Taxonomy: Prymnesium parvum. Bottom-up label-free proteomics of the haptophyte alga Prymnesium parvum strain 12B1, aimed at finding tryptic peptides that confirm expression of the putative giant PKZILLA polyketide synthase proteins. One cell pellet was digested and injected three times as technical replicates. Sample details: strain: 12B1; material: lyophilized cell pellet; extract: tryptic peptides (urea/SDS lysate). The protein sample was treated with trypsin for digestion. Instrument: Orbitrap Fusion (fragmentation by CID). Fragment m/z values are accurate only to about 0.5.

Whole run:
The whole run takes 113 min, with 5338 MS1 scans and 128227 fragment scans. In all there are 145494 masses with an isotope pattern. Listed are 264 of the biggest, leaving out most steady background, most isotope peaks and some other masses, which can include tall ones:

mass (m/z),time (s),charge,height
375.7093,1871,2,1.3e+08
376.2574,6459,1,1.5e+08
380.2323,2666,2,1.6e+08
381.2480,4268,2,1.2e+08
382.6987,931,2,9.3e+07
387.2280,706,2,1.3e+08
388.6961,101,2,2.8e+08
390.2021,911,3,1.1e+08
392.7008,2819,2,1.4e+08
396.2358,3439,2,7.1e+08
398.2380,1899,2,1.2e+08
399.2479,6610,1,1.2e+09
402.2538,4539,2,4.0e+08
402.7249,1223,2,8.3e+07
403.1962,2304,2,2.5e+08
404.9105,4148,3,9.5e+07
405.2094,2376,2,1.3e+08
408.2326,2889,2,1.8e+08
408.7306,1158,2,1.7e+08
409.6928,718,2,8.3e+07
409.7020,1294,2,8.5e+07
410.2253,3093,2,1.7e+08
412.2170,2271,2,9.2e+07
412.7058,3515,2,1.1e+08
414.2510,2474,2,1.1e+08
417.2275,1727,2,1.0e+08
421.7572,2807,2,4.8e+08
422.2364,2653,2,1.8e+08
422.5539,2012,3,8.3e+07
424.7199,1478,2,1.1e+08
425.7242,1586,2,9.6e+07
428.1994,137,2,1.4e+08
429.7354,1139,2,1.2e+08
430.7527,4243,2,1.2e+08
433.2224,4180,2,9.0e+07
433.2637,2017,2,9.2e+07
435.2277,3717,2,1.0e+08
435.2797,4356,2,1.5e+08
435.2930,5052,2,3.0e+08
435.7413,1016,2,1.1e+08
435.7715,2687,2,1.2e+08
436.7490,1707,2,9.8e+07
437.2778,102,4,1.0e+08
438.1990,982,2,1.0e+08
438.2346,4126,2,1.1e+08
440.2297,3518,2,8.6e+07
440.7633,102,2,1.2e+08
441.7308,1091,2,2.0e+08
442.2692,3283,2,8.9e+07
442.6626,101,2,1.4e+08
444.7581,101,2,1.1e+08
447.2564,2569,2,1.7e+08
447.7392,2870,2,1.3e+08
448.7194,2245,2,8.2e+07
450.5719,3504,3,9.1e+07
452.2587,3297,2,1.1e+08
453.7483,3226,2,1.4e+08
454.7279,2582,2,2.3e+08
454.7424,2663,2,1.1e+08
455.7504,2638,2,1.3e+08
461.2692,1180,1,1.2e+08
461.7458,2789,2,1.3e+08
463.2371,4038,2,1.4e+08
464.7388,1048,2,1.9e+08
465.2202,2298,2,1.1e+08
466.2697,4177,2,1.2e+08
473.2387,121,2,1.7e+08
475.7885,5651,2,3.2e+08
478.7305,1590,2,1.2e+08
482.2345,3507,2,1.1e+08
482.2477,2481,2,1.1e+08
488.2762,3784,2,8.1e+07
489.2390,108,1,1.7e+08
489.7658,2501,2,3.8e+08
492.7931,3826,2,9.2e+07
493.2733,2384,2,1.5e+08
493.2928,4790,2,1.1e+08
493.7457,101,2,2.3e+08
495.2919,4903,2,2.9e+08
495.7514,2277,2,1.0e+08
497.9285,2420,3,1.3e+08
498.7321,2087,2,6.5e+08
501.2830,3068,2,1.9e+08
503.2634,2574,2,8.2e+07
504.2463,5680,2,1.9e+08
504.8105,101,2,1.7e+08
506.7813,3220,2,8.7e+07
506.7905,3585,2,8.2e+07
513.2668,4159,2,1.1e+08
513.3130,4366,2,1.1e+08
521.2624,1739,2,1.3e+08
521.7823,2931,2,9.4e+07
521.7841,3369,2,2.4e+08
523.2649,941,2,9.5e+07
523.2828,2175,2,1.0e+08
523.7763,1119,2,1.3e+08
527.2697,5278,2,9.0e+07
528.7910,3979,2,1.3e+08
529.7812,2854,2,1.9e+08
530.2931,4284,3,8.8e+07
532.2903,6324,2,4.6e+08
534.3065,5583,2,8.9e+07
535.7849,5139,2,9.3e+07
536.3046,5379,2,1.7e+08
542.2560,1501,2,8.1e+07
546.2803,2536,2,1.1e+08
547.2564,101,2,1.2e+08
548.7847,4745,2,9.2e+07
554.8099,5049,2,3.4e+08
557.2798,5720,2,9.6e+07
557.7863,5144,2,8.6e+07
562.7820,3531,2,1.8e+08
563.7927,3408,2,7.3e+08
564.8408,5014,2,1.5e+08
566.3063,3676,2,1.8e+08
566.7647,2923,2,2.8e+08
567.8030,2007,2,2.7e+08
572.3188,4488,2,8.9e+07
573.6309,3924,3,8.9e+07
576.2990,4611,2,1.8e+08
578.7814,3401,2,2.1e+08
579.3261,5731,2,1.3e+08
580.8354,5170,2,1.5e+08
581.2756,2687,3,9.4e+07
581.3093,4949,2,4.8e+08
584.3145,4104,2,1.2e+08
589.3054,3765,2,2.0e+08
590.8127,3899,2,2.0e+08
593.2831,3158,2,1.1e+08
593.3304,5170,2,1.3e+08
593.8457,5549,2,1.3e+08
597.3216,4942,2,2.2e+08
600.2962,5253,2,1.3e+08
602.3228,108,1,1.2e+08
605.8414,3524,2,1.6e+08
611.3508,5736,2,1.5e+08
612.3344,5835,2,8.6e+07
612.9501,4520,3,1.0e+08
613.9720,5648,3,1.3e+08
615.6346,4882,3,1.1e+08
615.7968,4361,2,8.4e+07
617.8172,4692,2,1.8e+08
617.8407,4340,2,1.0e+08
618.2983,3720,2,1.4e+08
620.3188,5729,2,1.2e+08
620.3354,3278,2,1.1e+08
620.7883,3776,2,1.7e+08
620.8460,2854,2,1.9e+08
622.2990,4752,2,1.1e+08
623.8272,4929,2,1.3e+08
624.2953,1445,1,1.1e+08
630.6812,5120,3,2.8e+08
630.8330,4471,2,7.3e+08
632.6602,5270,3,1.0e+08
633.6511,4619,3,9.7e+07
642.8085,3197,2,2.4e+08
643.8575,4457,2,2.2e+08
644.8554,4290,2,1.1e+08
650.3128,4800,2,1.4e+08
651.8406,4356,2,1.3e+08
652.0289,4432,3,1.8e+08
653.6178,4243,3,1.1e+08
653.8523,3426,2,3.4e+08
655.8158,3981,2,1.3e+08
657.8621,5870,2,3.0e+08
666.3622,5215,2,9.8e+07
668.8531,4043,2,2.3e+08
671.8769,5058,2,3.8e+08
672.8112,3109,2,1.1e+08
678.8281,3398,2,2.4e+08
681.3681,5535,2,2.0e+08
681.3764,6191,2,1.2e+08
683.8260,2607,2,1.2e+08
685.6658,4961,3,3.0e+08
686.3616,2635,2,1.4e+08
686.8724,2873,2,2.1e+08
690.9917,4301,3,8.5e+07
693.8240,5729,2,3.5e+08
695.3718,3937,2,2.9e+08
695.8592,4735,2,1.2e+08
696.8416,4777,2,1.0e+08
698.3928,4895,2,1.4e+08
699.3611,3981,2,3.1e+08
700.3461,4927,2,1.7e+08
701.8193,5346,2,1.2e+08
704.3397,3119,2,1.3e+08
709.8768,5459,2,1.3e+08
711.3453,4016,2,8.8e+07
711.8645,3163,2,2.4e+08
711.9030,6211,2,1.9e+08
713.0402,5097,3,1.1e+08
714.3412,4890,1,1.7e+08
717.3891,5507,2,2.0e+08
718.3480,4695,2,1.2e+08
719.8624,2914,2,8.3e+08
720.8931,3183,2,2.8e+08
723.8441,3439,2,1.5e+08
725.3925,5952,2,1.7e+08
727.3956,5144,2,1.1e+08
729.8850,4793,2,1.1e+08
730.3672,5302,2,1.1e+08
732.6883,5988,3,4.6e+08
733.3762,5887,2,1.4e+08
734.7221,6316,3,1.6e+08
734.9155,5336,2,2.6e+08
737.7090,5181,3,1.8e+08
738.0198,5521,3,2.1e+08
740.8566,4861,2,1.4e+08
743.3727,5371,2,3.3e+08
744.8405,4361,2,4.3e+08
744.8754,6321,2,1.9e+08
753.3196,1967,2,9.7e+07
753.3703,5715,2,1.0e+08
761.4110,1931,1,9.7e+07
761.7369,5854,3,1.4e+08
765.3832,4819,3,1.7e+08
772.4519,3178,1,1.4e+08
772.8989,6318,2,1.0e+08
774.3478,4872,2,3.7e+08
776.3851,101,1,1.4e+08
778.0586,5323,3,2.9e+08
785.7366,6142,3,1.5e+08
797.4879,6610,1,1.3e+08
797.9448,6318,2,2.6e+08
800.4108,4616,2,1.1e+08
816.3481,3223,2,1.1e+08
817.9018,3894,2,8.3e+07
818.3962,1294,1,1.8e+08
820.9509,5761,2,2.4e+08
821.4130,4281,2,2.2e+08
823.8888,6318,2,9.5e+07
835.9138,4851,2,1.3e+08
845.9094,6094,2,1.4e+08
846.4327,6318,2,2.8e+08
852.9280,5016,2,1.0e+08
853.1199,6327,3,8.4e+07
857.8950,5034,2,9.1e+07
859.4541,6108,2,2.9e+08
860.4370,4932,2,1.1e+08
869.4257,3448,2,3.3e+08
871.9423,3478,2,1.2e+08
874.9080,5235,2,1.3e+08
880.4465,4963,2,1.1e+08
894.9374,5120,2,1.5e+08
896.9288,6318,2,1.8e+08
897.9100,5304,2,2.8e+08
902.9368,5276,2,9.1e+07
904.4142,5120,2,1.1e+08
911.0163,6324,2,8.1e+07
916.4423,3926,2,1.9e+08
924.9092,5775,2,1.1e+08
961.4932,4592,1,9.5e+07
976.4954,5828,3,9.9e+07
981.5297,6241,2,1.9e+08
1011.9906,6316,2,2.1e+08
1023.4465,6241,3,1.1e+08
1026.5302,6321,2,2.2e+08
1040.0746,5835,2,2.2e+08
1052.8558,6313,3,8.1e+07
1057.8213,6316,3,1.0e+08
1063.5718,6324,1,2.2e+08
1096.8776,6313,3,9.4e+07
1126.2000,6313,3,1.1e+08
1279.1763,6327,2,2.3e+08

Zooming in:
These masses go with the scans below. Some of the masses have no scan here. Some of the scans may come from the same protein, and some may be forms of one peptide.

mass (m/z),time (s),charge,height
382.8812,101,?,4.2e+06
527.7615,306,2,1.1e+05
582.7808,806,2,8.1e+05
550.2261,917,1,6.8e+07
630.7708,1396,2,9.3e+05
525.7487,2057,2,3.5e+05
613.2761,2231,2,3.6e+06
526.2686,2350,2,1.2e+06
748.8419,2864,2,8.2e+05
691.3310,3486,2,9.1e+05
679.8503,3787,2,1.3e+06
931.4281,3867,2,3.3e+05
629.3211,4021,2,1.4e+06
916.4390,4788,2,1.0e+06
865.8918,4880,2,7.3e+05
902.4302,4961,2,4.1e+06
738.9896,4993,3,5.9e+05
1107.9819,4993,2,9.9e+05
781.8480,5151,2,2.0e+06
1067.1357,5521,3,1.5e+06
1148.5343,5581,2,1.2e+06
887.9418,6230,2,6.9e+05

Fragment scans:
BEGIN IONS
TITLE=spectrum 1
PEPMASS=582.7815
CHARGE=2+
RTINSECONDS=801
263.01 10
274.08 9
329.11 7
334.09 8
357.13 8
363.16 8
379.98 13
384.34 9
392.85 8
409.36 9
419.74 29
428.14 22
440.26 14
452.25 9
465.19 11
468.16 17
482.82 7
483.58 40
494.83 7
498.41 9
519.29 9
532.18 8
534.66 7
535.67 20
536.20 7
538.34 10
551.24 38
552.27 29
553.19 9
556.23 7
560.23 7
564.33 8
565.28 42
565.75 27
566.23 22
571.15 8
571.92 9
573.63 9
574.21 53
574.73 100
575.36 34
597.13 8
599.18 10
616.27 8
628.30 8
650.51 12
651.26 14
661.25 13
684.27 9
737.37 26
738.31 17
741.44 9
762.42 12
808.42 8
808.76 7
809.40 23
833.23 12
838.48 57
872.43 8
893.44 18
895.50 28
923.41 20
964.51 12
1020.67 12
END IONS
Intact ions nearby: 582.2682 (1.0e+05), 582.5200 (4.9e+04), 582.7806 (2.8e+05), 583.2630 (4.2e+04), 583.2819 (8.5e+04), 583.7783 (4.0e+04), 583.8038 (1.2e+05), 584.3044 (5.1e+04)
Best candidate: unassigned

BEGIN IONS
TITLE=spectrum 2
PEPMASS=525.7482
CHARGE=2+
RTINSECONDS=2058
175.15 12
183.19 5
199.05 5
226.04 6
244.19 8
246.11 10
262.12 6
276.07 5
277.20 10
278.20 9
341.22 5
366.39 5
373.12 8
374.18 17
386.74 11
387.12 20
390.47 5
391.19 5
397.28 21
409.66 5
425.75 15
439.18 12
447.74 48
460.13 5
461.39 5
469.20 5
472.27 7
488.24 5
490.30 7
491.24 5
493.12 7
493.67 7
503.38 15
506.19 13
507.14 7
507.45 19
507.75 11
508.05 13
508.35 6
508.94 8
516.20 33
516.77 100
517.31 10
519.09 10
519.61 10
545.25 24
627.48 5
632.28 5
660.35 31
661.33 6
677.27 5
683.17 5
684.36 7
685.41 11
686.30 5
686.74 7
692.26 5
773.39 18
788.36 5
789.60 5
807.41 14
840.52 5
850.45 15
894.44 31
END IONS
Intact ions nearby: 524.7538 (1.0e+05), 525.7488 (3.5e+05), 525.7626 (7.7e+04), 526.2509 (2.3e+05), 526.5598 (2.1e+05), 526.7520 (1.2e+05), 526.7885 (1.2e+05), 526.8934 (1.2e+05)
Best candidate: GVSFDGNGAAR
Estimated probability: 99%
Source protein: Fe2OG dioxygenase domain-containing protein (AB1Y20_012290, A0AB34IQG1)
Assigned peaks: 516.77 -> p-18^2, 447.74 -> y9^2, 894.44 -> y9, 660.35 -> y7, 545.25 -> y6 or b6-18, 374.18 -> y4, 807.41 -> y8, 506.19 -> b5, 175.15 -> y1, 246.11 -> y2, 244.19 -> b3, 373.12 -> b4-18, 661.33 -> y7 M+1, 226.04 -> b3-18, 677.27 -> b7, 391.19 -> b4, 788.36 -> b9-17

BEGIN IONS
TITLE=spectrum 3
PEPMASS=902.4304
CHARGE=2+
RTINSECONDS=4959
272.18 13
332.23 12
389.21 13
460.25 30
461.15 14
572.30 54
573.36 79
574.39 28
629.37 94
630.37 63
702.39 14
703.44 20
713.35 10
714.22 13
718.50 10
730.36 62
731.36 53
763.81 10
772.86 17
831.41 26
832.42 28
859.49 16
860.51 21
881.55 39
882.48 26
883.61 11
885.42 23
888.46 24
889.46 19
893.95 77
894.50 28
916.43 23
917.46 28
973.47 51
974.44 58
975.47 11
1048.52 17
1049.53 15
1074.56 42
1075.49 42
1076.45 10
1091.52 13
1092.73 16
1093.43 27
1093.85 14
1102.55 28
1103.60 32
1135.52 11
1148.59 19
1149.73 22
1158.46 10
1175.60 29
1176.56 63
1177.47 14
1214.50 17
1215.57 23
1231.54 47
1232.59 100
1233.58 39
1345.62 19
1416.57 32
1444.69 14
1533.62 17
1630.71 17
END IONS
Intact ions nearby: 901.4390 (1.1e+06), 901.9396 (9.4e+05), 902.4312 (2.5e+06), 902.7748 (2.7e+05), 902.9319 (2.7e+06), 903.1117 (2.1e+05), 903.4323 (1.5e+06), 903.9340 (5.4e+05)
Best candidate: FIQAIEEGGETGPNWR
Estimated probability: 99%
Source protein: ENTH domain-containing protein (AB1Y20_023036, A0AB34JD78)
Assigned peaks: 1232.59 -> b12, 629.37 -> y5, 573.36 -> b5, 730.36 -> y6, 572.30 -> y4, 973.47 -> y9, 1231.54 -> y11, 1074.56 -> b10, 1233.58 -> b12 M+1, 460.25 -> b4, 1175.60 -> b11, 574.39 -> b5 M+1, 1102.55 -> y10, 917.46 -> a9, 831.41 -> b7, 888.46 -> b8, 916.43 -> y8, 1215.57 -> b12-17, 860.51 -> a8, 772.86 -> y14^2, 1214.50 -> y11-17 or b12-18, 859.49 -> y7, 702.39 -> b6, 389.21 -> b3, 713.35 -> y6-17, 1158.46 -> b11-17

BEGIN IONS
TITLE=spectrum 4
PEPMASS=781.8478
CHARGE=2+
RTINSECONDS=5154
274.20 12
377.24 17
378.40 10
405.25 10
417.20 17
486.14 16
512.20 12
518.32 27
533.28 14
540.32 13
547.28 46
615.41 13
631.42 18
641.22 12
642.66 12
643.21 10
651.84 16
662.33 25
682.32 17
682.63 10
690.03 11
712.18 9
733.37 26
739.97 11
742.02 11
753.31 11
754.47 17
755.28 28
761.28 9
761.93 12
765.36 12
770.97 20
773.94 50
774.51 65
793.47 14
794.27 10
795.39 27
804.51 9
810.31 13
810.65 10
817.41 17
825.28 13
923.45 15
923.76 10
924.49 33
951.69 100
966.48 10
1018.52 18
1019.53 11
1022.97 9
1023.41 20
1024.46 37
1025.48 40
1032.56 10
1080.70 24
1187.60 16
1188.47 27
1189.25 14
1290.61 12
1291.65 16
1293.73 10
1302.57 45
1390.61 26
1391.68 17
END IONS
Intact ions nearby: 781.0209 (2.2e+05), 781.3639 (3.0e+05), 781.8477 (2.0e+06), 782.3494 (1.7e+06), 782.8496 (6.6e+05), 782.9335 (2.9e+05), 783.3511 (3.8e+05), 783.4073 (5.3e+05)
Best candidate: VYNYTEMEQMVR
Estimated probability: 90%
Source protein: ENTH domain-containing protein (AB1Y20_023036, A0AB34JD78)
Assigned peaks: 662.33 -> y5, 1023.41 -> y8, 377.24 -> b3, 793.47 -> y6, 533.28 -> y4, 540.32 -> b4, 274.20 -> y2, 641.22 -> b5, 512.20 -> a4 or y8^2, 753.31 -> b6-17, 405.25 -> y3

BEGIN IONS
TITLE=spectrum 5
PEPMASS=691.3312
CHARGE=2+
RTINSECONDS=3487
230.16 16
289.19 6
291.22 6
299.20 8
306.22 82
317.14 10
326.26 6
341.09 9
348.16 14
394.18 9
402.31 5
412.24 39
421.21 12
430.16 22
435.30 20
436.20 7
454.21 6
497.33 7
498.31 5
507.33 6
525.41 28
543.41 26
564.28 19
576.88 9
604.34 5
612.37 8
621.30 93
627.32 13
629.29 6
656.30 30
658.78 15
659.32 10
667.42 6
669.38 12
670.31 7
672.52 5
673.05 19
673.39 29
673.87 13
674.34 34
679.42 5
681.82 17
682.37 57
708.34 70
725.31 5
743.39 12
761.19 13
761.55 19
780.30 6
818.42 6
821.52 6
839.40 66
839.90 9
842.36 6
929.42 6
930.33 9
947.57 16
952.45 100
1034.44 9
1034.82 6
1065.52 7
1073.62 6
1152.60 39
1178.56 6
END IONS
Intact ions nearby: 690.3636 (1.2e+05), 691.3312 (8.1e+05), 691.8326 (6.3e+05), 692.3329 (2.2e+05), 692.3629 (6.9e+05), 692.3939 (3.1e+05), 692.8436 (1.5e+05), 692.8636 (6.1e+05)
Best candidate: SAASIIMSGESGSGK
Estimated probability: 99%
Source protein: Uncharacterized protein (AB1Y20_020754, A0AB34JY42)
Assigned peaks: 952.45 -> y10, 621.30 -> y7, 708.34 -> y8, 839.40 -> y9, 682.37 -> p-18^2, 412.24 -> b5-18, 1152.60 -> y12, 674.34 -> b7, 656.30 -> b7-18, 525.41 -> b6-18, 543.41 -> b6, 430.16 -> b5, 435.30 -> y5, 564.28 -> y6, 761.55 -> b8, 230.16 -> b3, 947.57 -> b10, 348.16 -> y4, 743.39 -> b8-18, 317.14 -> b4, 576.88 -> y12^2, 1034.44 -> b11, 612.37 -> y13^2, 299.20 -> b4-18, 1065.52 -> y11, 436.20 -> y5 M+1, 1073.62 -> b12-18, 289.19 -> a4, 929.42 -> b10-18, 1178.56 -> b13, 291.22 -> y3, 818.42 -> b9, 402.31 -> a5, 604.34 -> y7-17

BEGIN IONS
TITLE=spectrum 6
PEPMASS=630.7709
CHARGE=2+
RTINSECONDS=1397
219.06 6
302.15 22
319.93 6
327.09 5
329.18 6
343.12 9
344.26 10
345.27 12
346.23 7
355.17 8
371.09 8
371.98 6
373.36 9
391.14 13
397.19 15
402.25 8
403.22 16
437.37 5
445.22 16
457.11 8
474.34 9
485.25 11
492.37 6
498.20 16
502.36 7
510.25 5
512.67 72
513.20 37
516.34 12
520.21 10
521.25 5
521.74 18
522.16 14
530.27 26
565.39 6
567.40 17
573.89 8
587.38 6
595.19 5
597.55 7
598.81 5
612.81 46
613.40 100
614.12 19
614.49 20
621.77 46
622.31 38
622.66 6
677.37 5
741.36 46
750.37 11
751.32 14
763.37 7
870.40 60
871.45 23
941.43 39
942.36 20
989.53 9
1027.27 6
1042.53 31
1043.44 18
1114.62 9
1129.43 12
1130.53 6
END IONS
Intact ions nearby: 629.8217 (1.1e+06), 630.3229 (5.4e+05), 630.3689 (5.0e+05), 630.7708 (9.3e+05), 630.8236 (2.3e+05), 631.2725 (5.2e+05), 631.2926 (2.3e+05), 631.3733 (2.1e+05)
Best candidate: MSTAEQDTYSK
Estimated probability: 99%
Source protein: Uncharacterized protein (AB1Y20_020754, A0AB34JY42)
Assigned peaks: 613.40 -> y5, 870.40 -> y7, 621.77 -> p-18^2, 741.36 -> y6, 941.43 -> y8, 1042.53 -> y9, 871.45 -> y7 M+1, 302.15 -> b3-18, 942.36 -> y8 M+1, 1043.44 -> y9 M+1, 521.74 -> y9^2, 498.20 -> y4, 397.19 -> y3, 391.14 -> b4, 1129.43 -> y10, 520.21 -> b5, 371.09 -> y6^2, 763.37 -> b7, 565.39 -> y10^2, 219.06 -> b2, 1027.27 -> b9, 1130.53 -> y10 M+1, 595.19 -> y5-18

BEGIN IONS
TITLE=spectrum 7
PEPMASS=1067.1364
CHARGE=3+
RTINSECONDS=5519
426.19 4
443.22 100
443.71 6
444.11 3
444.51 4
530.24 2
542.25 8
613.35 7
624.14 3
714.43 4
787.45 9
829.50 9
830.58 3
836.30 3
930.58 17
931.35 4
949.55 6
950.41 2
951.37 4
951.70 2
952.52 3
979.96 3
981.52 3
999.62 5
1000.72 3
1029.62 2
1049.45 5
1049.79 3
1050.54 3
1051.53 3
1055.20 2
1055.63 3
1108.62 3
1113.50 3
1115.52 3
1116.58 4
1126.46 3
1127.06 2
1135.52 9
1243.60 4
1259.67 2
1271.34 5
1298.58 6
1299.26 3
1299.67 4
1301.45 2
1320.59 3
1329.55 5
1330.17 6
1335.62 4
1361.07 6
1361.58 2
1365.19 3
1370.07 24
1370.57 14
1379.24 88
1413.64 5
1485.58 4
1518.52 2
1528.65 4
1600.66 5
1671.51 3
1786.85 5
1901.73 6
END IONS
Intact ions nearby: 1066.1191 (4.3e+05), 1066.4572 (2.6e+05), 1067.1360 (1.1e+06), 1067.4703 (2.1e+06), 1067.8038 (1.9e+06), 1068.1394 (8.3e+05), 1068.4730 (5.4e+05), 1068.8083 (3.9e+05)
Best candidate: GEETLKEPDGGWWDADDGPDVTDTAVPGNR
Estimated probability: 99%
Source protein: ENTH domain-containing protein (AB1Y20_023036, A0AB34JD78)
Assigned peaks: 443.22 -> y4, 1379.24 -> b26^2, 1370.07 -> b26-18^2, 930.58 -> y9, 1135.52 -> b21^2, 787.45 -> b7, 829.50 -> y8, 542.25 -> y5, 613.35 -> y6, 1298.58 -> y13, 1901.73 -> b17, 999.62 -> b9, 1600.66 -> b14, 1413.64 -> y14, 1786.85 -> b16, 1329.55 -> b25^2, 714.43 -> y7, 1335.62 -> y25^2, 1485.58 -> b13, 426.19 -> y4-17, 1528.65 -> y15, 1243.60 -> b23^2, 836.30 -> b15^2, 1113.50 -> b11, 1000.72 -> b9 M+1, 830.58 -> y8 M+1, 981.52 -> b9-18, 979.96 -> b18^2, 530.24 -> b5, 1029.62 -> y10

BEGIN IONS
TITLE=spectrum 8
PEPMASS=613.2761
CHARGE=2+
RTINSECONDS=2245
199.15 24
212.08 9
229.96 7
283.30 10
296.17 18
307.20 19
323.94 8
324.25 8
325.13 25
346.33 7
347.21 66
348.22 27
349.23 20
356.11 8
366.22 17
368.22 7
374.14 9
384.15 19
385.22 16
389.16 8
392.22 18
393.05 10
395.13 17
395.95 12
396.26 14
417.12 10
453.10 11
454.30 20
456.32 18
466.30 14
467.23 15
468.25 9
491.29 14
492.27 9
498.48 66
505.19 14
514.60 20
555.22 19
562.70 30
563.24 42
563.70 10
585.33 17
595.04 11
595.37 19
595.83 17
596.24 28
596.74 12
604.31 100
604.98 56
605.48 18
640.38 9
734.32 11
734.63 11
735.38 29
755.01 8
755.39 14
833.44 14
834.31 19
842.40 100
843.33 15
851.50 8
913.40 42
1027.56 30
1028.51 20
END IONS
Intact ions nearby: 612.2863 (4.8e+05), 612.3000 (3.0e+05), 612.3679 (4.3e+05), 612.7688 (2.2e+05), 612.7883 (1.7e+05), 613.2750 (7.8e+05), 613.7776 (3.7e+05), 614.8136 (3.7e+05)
Best candidate: TPNASEATFC(cam)K
Estimated probability: 90%
Runners-up: TPNATEASFC(cam)K (prob. 10%)
The evidence is split between these peptides.
Source protein: Uncharacterized protein (AB1Y20_020754, A0AB34JY42)
Assigned peaks for the leading candidate: 842.40 -> y7, 604.31 -> p-18^2, 563.24 -> y10^2, 913.40 -> y8, 1027.56 -> y9, 199.15 -> b2, 1028.51 -> y9 M+1, 454.30 -> y3, 384.15 -> b4, 307.20 -> y2, 555.22 -> y4, 296.17 -> b3-17, 366.22 -> b4-18, 843.33 -> y7 M+1, 755.39 -> y6

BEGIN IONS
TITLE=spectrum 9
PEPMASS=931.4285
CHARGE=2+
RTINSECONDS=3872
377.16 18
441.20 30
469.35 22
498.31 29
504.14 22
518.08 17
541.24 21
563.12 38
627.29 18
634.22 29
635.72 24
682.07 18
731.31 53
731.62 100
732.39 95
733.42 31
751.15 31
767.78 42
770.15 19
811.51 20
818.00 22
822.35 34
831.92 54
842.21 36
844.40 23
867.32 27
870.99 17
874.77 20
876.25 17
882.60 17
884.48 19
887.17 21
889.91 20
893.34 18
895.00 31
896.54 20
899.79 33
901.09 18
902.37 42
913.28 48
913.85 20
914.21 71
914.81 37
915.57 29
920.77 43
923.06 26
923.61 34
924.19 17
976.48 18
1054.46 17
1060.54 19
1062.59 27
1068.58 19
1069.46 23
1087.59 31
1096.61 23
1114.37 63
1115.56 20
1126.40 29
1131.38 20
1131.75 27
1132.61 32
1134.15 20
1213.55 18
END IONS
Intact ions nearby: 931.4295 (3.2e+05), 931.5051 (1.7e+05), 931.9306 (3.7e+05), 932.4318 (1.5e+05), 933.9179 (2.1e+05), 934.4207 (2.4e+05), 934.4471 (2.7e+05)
Best candidate: EAEGGVC(cam)EVSLPAGETTR
Estimated probability: 90%
Source protein: Fe2OG dioxygenase domain-containing protein (AB1Y20_012290, A0AB34IQG1)
Assigned peaks: 731.31 -> y7, 913.28 -> b9-18, 563.12 -> y5, 634.22 -> y6, 844.40 -> y8, 1131.38 -> b11, 377.16 -> y3

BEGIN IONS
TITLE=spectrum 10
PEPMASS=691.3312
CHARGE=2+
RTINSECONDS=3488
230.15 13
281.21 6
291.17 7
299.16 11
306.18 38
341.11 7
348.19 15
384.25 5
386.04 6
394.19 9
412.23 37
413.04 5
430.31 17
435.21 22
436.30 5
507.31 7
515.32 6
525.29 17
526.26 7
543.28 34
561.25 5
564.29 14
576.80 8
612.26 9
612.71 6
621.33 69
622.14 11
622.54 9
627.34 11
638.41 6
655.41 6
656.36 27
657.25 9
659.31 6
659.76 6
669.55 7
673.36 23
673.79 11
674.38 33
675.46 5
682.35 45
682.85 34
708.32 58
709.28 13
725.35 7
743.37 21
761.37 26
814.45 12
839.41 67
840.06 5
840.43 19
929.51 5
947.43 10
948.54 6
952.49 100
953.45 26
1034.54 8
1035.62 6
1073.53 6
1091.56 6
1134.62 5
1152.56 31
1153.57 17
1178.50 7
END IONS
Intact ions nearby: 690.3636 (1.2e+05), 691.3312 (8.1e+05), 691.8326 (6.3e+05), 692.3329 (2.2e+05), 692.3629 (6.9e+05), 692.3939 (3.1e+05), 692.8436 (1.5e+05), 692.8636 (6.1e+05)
The same precursor as scan 5 and at about the same time. Recurring here: scan 5's y6, y7, y8, y9, y10, y12, y12^2 and y13^2.
Best candidate: SAASIIMSGESGSGK
Estimated probability: 99%
Source protein: Uncharacterized protein (AB1Y20_020754, A0AB34JY42)
Assigned peaks: 952.49 -> y10, 621.33 -> y7, 839.41 -> y9, 708.32 -> y8, 682.35 -> p-18^2, 412.23 -> b5-18, 543.28 -> b6, 674.38 -> b7, 1152.56 -> y12, 656.36 -> b7-18, 953.45 -> y10 M+1, 761.37 -> b8, 435.21 -> y5, 743.37 -> b8-18, 525.29 -> b6-18, 1153.57 -> y12 M+1, 430.31 -> b5, 348.19 -> y4, 564.29 -> y6, 709.28 -> y8 M+1, 230.15 -> b3, 299.16 -> b4-18, 622.14 -> y7 M+1, 947.43 -> b10, 612.26 -> y13^2, 657.25 -> b7-18 M+1, 576.80 -> y12^2, 1034.54 -> b11, 1178.50 -> b13, 526.26 -> b6-18 M+1, 291.17 -> y3, 1035.62 -> b11 M+1, 1073.53 -> b12-18, 515.32 -> a6, 1091.56 -> b12, 948.54 -> b10 M+1, 1134.62 -> y12-18, 675.46 -> b7 M+1, 929.51 -> b10-18, 436.30 -> y5 M+1, 413.04 -> b5-18 M+1

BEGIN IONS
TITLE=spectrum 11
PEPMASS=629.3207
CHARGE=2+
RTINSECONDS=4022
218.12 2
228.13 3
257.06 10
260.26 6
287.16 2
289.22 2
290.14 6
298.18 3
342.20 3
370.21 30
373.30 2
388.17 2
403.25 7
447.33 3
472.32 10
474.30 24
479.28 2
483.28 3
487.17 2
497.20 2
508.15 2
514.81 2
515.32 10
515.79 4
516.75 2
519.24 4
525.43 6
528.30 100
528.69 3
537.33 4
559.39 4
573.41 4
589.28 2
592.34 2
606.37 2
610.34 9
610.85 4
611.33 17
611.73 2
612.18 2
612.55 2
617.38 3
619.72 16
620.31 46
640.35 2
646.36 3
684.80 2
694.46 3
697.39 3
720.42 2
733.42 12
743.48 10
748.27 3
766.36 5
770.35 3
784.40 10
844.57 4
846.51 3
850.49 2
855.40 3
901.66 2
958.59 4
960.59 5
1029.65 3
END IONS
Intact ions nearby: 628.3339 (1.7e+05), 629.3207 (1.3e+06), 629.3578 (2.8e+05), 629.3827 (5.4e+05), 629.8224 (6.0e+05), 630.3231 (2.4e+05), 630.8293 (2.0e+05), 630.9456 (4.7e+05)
Best candidate: DSPGGTLGVAIDR
Estimated probability: 99%
Source protein: Uncharacterized protein (AB1Y20_020754, A0AB34JY42)
Assigned peaks: 528.30 -> y11^2, 620.31 -> p-18^2, 474.30 -> y4, 611.33 -> b7-17, 743.48 -> y7, 784.40 -> b9, 515.32 -> b6, 610.34 -> b7-18, 403.25 -> y3, 290.14 -> y2, 766.36 -> b9-18, 573.41 -> y5, 844.57 -> y8, 958.59 -> y10, 855.40 -> b10, 497.20 -> b6-18

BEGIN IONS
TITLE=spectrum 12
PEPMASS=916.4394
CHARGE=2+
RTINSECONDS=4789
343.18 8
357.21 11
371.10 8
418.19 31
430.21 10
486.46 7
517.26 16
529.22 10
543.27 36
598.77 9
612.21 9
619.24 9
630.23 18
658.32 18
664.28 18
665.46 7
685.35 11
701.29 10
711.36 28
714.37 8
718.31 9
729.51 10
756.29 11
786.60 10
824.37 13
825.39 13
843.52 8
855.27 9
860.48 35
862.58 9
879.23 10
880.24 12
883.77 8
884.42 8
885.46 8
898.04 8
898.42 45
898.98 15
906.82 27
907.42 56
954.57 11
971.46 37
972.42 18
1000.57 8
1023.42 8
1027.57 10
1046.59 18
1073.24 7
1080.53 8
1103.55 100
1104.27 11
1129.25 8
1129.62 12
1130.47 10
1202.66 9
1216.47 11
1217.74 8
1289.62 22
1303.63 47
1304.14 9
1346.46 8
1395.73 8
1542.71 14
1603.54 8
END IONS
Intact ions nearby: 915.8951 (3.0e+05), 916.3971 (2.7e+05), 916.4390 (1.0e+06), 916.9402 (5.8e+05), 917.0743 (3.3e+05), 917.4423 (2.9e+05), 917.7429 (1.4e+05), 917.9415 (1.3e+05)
Best candidate: WGGEVTVGSVTTDGPVDR
Estimated probability: 99%
Source protein: Uncharacterized protein (AB1Y20_020754, A0AB34JY42)
Assigned peaks: 1103.55 -> y11, 907.42 -> p-18^2, 1303.63 -> y13, 543.27 -> y5, 860.48 -> y8, 711.36 -> b7-18, 1289.62 -> b13, 1046.59 -> y10, 658.32 -> y6, 630.23 -> b6, 1542.71 -> b16, 701.29 -> a7, 430.21 -> b4, 529.22 -> b5, 612.21 -> b6-18, 1202.66 -> y12, 371.10 -> y3-18, 486.46 -> y4

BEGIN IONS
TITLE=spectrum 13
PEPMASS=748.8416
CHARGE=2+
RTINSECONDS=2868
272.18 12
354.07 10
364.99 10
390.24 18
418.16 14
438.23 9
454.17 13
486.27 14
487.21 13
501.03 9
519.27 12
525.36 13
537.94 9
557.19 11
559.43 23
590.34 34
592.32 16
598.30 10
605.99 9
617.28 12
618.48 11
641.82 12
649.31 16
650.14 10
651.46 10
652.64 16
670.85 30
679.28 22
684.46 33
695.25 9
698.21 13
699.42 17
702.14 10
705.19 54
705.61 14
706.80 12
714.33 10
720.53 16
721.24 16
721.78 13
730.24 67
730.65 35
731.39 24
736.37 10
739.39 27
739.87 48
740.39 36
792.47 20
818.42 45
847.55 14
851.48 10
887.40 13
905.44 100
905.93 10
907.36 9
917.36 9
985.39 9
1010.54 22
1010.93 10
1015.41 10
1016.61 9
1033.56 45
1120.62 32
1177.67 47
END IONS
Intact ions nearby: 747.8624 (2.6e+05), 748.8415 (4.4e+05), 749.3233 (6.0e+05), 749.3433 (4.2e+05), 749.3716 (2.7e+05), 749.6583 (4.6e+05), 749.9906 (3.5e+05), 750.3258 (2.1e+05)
Best candidate: VGYGSQSLDAEDGAK
Estimated probability: 99%
Source protein: V-type proton ATPase subunit a (AB1Y20_010130, A0AB34K727)
Assigned peaks: 905.44 -> y9, 705.19 -> y7, 739.87 -> p-18^2, 1177.67 -> y12, 1033.56 -> y10, 818.42 -> y8, 590.34 -> y6, 1120.62 -> y11, 670.85 -> y13^2, 679.28 -> b7, 792.47 -> b8, 390.24 -> y4, 699.42 -> y14^2, 592.32 -> b6, 519.27 -> y5, 907.36 -> b9

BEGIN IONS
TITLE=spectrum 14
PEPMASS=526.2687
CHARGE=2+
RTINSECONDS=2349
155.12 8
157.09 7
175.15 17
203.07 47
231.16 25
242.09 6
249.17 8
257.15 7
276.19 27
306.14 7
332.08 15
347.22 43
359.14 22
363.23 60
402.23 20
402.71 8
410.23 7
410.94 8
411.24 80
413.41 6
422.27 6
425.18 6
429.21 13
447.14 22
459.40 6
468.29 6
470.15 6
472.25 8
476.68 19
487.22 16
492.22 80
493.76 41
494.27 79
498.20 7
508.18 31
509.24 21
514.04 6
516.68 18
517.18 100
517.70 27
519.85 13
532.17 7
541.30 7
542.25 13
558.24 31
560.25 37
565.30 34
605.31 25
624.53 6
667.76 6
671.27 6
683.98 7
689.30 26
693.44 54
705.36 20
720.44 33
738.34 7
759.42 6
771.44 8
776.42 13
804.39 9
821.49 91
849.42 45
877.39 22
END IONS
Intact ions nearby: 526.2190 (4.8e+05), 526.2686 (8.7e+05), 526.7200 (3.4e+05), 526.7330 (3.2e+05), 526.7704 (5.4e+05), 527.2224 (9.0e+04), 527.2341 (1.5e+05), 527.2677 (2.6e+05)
Best candidate: VMQQAFATR
Estimated probability: 99%
Source protein: Uncharacterized protein (AB1Y20_020754, A0AB34JY42)
Assigned peaks: 517.18 -> p-18^2, 821.49 -> y7, 411.24 -> y7^2, 494.27 -> y4, 693.44 -> y6, 203.07 -> a2, 347.22 -> y3, 565.30 -> y5, 558.24 -> b5, 276.19 -> y2, 231.16 -> b2, 359.14 -> b3, 877.39 -> b8, 402.23 -> y7-18^2, 705.36 -> b6, 476.68 -> y8^2, 175.15 -> y1, 487.22 -> b4, 776.42 -> b7, 804.39 -> y7-17, 157.09 -> y1-18, 541.30 -> b5-17, 759.42 -> b7-17, 470.15 -> b4-17

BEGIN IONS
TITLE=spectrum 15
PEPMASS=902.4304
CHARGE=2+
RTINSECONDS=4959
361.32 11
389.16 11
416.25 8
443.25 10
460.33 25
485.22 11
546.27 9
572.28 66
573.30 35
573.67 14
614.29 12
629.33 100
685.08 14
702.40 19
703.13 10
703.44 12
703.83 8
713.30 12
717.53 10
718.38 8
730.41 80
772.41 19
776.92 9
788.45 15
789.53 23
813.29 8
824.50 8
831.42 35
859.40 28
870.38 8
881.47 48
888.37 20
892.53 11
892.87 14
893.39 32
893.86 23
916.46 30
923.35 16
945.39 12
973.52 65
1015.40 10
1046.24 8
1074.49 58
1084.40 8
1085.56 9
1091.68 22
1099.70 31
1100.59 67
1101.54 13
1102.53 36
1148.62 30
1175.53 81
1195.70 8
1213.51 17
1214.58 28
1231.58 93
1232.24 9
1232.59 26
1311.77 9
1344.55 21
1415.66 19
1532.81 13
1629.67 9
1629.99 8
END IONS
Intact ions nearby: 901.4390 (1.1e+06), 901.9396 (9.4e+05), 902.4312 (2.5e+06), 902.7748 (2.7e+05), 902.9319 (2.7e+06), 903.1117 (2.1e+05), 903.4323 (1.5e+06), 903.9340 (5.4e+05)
Same precursor as scan 3 and at about the same time. The peaks in common include scan 3's y5, y6, y7, y8, y9, y10, y11 and y14^2.
Best candidate: FIQAIEEGGETGPNWR
Estimated probability: 99%
Source protein: ENTH domain-containing protein (AB1Y20_023036, A0AB34JD78)
Assigned peaks: 629.33 -> y5, 1231.58 -> y11, 1175.53 -> b11, 730.41 -> y6, 572.28 -> y4, 973.52 -> y9, 1074.49 -> b10, 1102.53 -> y10, 831.42 -> b7, 893.39 -> p-18^2, 916.46 -> y8, 859.40 -> y7, 1214.58 -> b12-18, 1232.59 -> b12, 460.33 -> b4, 1344.55 -> y12, 888.37 -> b8, 772.41 -> y14^2, 702.40 -> b6, 1415.66 -> y13, 1213.51 -> y11-18, 713.30 -> y6-17, 945.39 -> b9, 361.32 -> a3 or y2, 389.16 -> b3, 443.25 -> b4-17, 1629.67 -> b15, 870.38 -> b8-18, 813.29 -> b7-18

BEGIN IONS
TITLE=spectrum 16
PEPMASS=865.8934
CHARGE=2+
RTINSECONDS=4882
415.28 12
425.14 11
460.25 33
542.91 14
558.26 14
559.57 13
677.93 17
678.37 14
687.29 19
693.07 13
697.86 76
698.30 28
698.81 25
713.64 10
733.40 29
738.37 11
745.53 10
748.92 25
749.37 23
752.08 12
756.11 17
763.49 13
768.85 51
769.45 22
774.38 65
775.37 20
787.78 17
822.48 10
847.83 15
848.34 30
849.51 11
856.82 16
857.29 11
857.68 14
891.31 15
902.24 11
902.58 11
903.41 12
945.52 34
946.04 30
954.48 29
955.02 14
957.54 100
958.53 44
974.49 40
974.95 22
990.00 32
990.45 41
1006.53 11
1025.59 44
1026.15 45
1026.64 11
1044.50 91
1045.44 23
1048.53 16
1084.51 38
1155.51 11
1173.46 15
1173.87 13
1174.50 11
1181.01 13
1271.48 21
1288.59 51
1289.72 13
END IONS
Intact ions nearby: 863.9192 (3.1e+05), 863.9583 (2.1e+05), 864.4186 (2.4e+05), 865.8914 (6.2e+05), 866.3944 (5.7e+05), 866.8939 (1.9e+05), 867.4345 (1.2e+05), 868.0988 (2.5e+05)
Best candidate: EVDVDESPDGEVWVR
Estimated probability: 99%
Source protein: Uncharacterized protein (AB1Y20_020754, A0AB34JY42)
Assigned peaks: 957.54 -> y8, 1044.50 -> y9, 774.38 -> b7, 1288.59 -> y11, 958.53 -> y8 M+1, 460.25 -> y3, 1045.44 -> y9 M+1, 1271.48 -> b12, 775.37 -> b7 M+1, 687.29 -> b6, 856.82 -> p-18^2, 1173.46 -> y10, 558.26 -> b5, 1289.72 -> y11 M+1, 415.28 -> a4, 752.08 -> y13^2, 425.14 -> b4-18, 1155.51 -> y10-18, 745.53 -> y6

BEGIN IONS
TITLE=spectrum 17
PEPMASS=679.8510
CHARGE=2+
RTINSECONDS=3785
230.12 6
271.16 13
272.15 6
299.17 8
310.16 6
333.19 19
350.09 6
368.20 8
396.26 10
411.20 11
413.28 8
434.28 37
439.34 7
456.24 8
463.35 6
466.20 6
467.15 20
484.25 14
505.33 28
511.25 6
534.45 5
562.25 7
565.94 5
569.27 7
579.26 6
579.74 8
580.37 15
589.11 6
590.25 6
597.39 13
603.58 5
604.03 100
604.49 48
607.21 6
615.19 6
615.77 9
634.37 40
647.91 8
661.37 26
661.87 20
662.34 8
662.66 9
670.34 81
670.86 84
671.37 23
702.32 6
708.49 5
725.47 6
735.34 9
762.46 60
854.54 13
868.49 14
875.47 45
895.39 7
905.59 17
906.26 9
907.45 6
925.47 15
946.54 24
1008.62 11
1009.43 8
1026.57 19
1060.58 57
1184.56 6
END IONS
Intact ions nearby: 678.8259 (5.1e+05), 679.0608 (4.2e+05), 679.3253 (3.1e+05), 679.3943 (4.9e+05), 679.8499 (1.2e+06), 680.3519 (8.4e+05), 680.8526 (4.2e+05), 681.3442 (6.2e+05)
Best candidate: GAGINALQEATGTR
Estimated probability: 99%
Source protein: K Homology domain-containing protein (AB1Y20_010444, A0AB34IRI1)
Assigned peaks: 670.86 -> p-18^2, 762.46 -> y7, 1060.58 -> y10, 875.47 -> y8, 634.37 -> y6, 434.28 -> y4, 505.33 -> y5, 946.54 -> y9, 467.15 -> b6-17, 1026.57 -> b11, 333.19 -> y3, 580.37 -> b7-17, 925.47 -> b10, 484.25 -> b6, 597.39 -> b7, 271.16 -> a4, 854.54 -> b9, 1008.62 -> b11-18, 396.26 -> b5-17, 615.77 -> y12^2, 1009.43 -> b11-18 M+1, 456.24 -> a6, 299.17 -> b4, 413.28 -> b5, 1184.56 -> b13, 466.20 -> b6-18, 725.47 -> b8, 708.49 -> b8-17

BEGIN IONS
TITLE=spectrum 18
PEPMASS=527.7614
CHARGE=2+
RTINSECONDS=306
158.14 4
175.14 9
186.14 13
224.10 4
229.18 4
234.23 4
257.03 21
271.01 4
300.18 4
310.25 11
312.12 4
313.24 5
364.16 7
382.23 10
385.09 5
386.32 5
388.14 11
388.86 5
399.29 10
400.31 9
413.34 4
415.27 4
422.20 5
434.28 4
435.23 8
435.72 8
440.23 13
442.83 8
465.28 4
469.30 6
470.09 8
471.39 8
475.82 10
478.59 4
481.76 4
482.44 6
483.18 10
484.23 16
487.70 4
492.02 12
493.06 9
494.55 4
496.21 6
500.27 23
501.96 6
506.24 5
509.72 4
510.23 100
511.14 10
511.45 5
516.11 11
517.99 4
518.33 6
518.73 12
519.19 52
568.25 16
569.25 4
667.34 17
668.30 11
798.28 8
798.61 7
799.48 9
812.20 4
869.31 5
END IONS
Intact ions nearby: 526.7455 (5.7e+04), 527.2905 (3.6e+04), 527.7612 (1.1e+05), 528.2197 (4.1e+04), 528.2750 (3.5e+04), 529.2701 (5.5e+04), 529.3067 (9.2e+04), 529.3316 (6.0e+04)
Best candidate: NAAMVQQHR
Estimated probability: 99%
Source protein: Uncharacterized protein (AB1Y20_020754, A0AB34JY42)
Assigned peaks: 257.03 -> b3, 667.34 -> y5, 568.25 -> y4, 440.23 -> y3, 186.14 -> b2, 518.73 -> p-18^2, 388.14 -> b4, 175.14 -> y1, 435.23 -> y7^2, 470.09 -> b5-17, 469.30 -> b5-18, 422.20 -> y3-18, 312.12 -> y2, 229.18 -> a3, 569.25 -> y4 M+1

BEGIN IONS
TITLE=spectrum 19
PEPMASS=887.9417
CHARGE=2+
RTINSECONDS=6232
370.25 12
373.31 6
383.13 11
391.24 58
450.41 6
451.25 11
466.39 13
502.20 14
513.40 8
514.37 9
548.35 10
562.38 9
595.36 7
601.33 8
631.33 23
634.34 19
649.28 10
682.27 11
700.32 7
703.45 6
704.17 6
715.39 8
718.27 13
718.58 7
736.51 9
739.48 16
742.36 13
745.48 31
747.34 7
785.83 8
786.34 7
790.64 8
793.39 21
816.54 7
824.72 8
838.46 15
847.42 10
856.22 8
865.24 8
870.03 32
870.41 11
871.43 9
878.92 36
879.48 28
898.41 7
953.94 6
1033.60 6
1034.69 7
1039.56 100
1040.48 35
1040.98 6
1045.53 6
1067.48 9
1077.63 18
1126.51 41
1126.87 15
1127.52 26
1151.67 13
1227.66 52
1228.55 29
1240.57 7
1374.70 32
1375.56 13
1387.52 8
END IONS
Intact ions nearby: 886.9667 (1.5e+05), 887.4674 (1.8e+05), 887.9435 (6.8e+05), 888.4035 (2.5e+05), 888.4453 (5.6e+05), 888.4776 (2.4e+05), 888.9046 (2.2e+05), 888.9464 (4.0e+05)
Best candidate: VSTLFTSPAEFEGYVK
Estimated probability: 99%
Source protein: V-type proton ATPase subunit a (AB1Y20_010130, A0AB34K727)
Assigned peaks: 1039.56 -> y9, 391.24 -> y3-18, 1227.66 -> y11, 1126.51 -> y10, 878.92 -> p-18^2, 1040.48 -> y9 M+1, 1374.70 -> y12, 1228.55 -> y11 M+1, 631.33 -> b6-18, 838.46 -> y15^2, 466.39 -> y4, 742.36 -> y6, 1375.56 -> y12 M+1, 718.27 -> b7-18, 383.13 -> b4-18, 548.35 -> b5, 649.28 -> b6, 736.51 -> b7, 595.36 -> y5, 1033.60 -> b10, 373.31 -> a4

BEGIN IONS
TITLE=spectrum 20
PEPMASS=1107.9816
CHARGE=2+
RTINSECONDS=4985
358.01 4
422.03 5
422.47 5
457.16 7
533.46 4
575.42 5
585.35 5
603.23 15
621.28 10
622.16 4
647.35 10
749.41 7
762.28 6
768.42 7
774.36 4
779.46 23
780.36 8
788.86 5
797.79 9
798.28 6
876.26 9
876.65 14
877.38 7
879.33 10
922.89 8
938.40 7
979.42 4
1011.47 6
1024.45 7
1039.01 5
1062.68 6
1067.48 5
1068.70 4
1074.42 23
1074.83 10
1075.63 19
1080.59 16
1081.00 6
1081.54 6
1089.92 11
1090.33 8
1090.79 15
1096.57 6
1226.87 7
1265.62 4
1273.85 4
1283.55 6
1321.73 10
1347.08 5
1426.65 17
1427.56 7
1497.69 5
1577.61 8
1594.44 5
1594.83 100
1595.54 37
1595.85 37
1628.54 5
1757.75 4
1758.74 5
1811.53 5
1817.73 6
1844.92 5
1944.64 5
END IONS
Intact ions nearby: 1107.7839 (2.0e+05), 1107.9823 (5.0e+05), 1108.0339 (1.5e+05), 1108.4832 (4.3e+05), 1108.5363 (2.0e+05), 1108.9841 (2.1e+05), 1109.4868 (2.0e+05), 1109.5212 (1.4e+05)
Best candidate: EQLSYPAGSSDGFGGDNFNPR
Estimated probability: 99%
Source protein: ENTH domain-containing protein (AB1Y20_023036, A0AB34JD78)
Assigned peaks: 1594.83 -> y16, 1426.65 -> y14, 1080.59 -> y10, 603.23 -> b5-18, 876.65 -> y8, 1321.73 -> b13-18, 879.33 -> y17^2, 621.28 -> b5, 647.35 -> y5, 797.79 -> y16^2, 1577.61 -> y16-17, 922.89 -> y18^2, 1427.56 -> y14 M+1, 749.41 -> y15^2, 762.28 -> y6, 1062.68 -> y10-18, 1844.92 -> y18, 1497.69 -> y15, 1758.74 -> y17 M+1, 622.16 -> b5 M+1, 979.42 -> y19^2, 533.46 -> y4, 1757.75 -> y17, 1265.62 -> y12-17

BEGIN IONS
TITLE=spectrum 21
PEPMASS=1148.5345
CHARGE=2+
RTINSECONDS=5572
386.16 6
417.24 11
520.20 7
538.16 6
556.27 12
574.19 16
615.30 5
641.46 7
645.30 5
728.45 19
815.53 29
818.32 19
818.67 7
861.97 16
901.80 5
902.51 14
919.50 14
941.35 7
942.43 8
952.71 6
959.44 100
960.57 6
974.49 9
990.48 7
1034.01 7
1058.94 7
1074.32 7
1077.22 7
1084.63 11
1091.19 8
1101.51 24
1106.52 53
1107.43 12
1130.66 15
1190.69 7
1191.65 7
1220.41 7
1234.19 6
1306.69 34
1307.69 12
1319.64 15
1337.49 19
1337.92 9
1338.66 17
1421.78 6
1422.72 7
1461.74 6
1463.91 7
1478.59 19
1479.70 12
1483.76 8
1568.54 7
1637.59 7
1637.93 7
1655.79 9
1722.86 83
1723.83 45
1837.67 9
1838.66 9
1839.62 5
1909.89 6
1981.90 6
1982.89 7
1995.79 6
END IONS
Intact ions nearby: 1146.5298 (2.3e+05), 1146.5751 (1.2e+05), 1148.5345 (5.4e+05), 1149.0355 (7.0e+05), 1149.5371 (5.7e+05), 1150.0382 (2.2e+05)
Best candidate: GATASADPFGDSLFGSSSP(ox)AAAAPK
Estimated probability: 70%
Source protein: ENTH domain-containing protein (AB1Y20_023036, A0AB34JD78), if the peptide is right
Assigned peaks: 959.44 -> y11, 1722.86 -> y18, 1106.52 -> y12, 1723.83 -> y18 M+1, 1306.69 -> y14, 815.53 -> y9, 818.32 -> b9, 1337.49 -> b14, 1478.59 -> y16, 728.45 -> y8, 861.97 -> y18^2, 574.19 -> b7, 1319.64 -> b14-18, 902.51 -> y10, 919.50 -> y19^2, 1479.70 -> y16 M+1, 556.27 -> b7-18, 1307.69 -> y14 M+1, 1107.43 -> y12 M+1, 1084.63 -> y23^2, 1837.67 -> y19, 1655.79 -> b18, 1838.66 -> y19 M+1, 942.43 -> y11-17, 941.35 -> y11-18, 1034.01 -> y22^2, 1190.69 -> b13, 1637.59 -> b18-18, 1982.89 -> b22 M+1, 1077.22 -> b12, 641.46 -> y7, 1568.54 -> b17, 990.48 -> b11, 1191.65 -> b13 M+1, 1981.90 -> b22, 386.16 -> y4, 1461.74 -> y16-17, 960.57 -> y11 M+1, 1995.79 -> y21, 1421.78 -> y15

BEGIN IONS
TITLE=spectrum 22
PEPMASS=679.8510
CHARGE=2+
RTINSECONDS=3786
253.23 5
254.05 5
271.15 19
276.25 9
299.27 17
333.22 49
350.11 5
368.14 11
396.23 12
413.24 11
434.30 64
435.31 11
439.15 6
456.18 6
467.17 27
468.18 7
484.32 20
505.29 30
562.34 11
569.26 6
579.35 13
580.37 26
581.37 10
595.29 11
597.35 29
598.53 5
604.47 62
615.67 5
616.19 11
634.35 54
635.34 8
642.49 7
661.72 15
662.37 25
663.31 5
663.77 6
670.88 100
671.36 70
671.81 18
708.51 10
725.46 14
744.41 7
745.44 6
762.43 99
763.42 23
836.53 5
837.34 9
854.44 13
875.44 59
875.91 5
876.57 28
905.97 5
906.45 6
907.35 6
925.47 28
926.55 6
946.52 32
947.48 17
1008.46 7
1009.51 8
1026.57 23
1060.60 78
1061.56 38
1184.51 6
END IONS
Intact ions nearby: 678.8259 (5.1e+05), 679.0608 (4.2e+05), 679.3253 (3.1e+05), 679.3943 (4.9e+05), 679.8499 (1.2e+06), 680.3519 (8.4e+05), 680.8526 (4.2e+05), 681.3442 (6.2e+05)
Same precursor as scan 17 and at about the same time. Shared peaks include scan 17's y3, y4, y5, y6, y7, y8, y9 and y10.
Best candidate: GAGINALQEATGTR
Estimated probability: 99%
Source protein: K Homology domain-containing protein (AB1Y20_010444, A0AB34IRI1)
Assigned peaks: 670.88 -> p-18^2, 762.43 -> y7, 1060.60 -> y10, 434.30 -> y4, 875.44 -> y8, 634.35 -> y6, 333.22 -> y3, 1061.56 -> y10 M+1, 946.52 -> y9, 505.29 -> y5, 597.35 -> b7, 925.47 -> b10, 467.17 -> b6-17, 580.37 -> b7-17, 763.42 -> y7 M+1, 1026.57 -> b11, 484.32 -> b6, 271.15 -> a4, 299.27 -> b4, 947.48 -> y9 M+1, 725.46 -> b8, 579.35 -> b7-18, 854.44 -> b9, 396.23 -> b5-17, 435.31 -> y4 M+1, 413.24 -> b5, 581.37 -> b7-17 M+1, 276.25 -> y2, 635.34 -> y6 M+1, 1009.51 -> b11-17, 1008.46 -> b11-18, 744.41 -> y7-18, 642.49 -> y13-18^2, 468.18 -> b6-17 M+1, 1184.51 -> b13, 926.55 -> b10 M+1, 907.35 -> b10-18, 836.53 -> b9-18, 598.53 -> b7 M+1

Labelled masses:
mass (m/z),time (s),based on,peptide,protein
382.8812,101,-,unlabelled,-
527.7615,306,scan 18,NAAMVQQHR,Uncharacterized protein (A0AB34JY42)
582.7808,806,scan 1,unlabelled,-
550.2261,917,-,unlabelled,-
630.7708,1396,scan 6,MSTAEQDTYSK,Uncharacterized protein (A0AB34JY42)
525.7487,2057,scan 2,GVSFDGNGAAR,Fe2OG dioxygenase domain-containing protein (A0AB34IQG1)
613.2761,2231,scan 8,TPNASEATFC(cam)K,Uncharacterized protein (A0AB34JY42)
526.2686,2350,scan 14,VMQQAFATR,Uncharacterized protein (A0AB34JY42)
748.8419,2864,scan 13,VGYGSQSLDAEDGAK,V-type proton ATPase subunit a (A0AB34K727)
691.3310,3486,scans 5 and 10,SAASIIMSGESGSGK,Uncharacterized protein (A0AB34JY42)
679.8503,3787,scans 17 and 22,GAGINALQEATGTR,K Homology domain-containing protein (A0AB34IRI1)
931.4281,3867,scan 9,EAEGGVC(cam)EVSLPAGETTR,Fe2OG dioxygenase domain-containing protein (A0AB34IQG1)
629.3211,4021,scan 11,DSPGGTLGVAIDR,Uncharacterized protein (A0AB34JY42)
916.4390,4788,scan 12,WGGEVTVGSVTTDGPVDR,Uncharacterized protein (A0AB34JY42)
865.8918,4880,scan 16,EVDVDESPDGEVWVR,Uncharacterized protein (A0AB34JY42)
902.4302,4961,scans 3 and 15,FIQAIEEGGETGPNWR,ENTH domain-containing protein (A0AB34JD78)
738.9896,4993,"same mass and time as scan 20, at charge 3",EQLSYPAGSSDGFGGDNFNPR,ENTH domain-containing protein (A0AB34JD78)
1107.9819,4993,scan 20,EQLSYPAGSSDGFGGDNFNPR,ENTH domain-containing protein (A0AB34JD78)
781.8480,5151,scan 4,VYNYTEMEQMVR,ENTH domain-containing protein (A0AB34JD78)
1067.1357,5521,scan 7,GEETLKEPDGGWWDADDGPDVTDTAVPGNR,ENTH domain-containing protein (A0AB34JD78)
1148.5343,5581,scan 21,GATASADPFGDSLFGSSSP(ox)AAAAPK (uncertain),"ENTH domain-containing protein (A0AB34JD78), if the peptide is right"
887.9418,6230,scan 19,VSTLFTSPAEFEGYVK,V-type proton ATPase subunit a (A0AB34K727)

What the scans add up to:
- Scans 2 and 9: 2 peptides of Fe2OG dioxygenase domain-containing protein (AB1Y20_012290, A0AB34IQG1). These scans cover residues 293-310 and 443-453 of its 933 residues.
- Scans 3, 4, 7, 15 and 20: 4 peptides of ENTH domain-containing protein (AB1Y20_023036, A0AB34JD78). These scans cover residues 29-40, 144-159 and 172-222 of its 721 residues. Scan 21 may belong here too.
- Scans 5, 6, 8, 10, 11, 12, 14, 16 and 18: 8 peptides of Uncharacterized protein (AB1Y20_020754, A0AB34JY42). These scans cover residues 151-165, 524-534, 699-707, 818-826, 981-991, 1063-1093 and 1353-1367 of its 1771 residues.
- Scans 13 and 19: 2 peptides of V-type proton ATPase subunit a (AB1Y20_010130, A0AB34K727). These scans cover residues 141-155 and 338-353 of its 355 residues.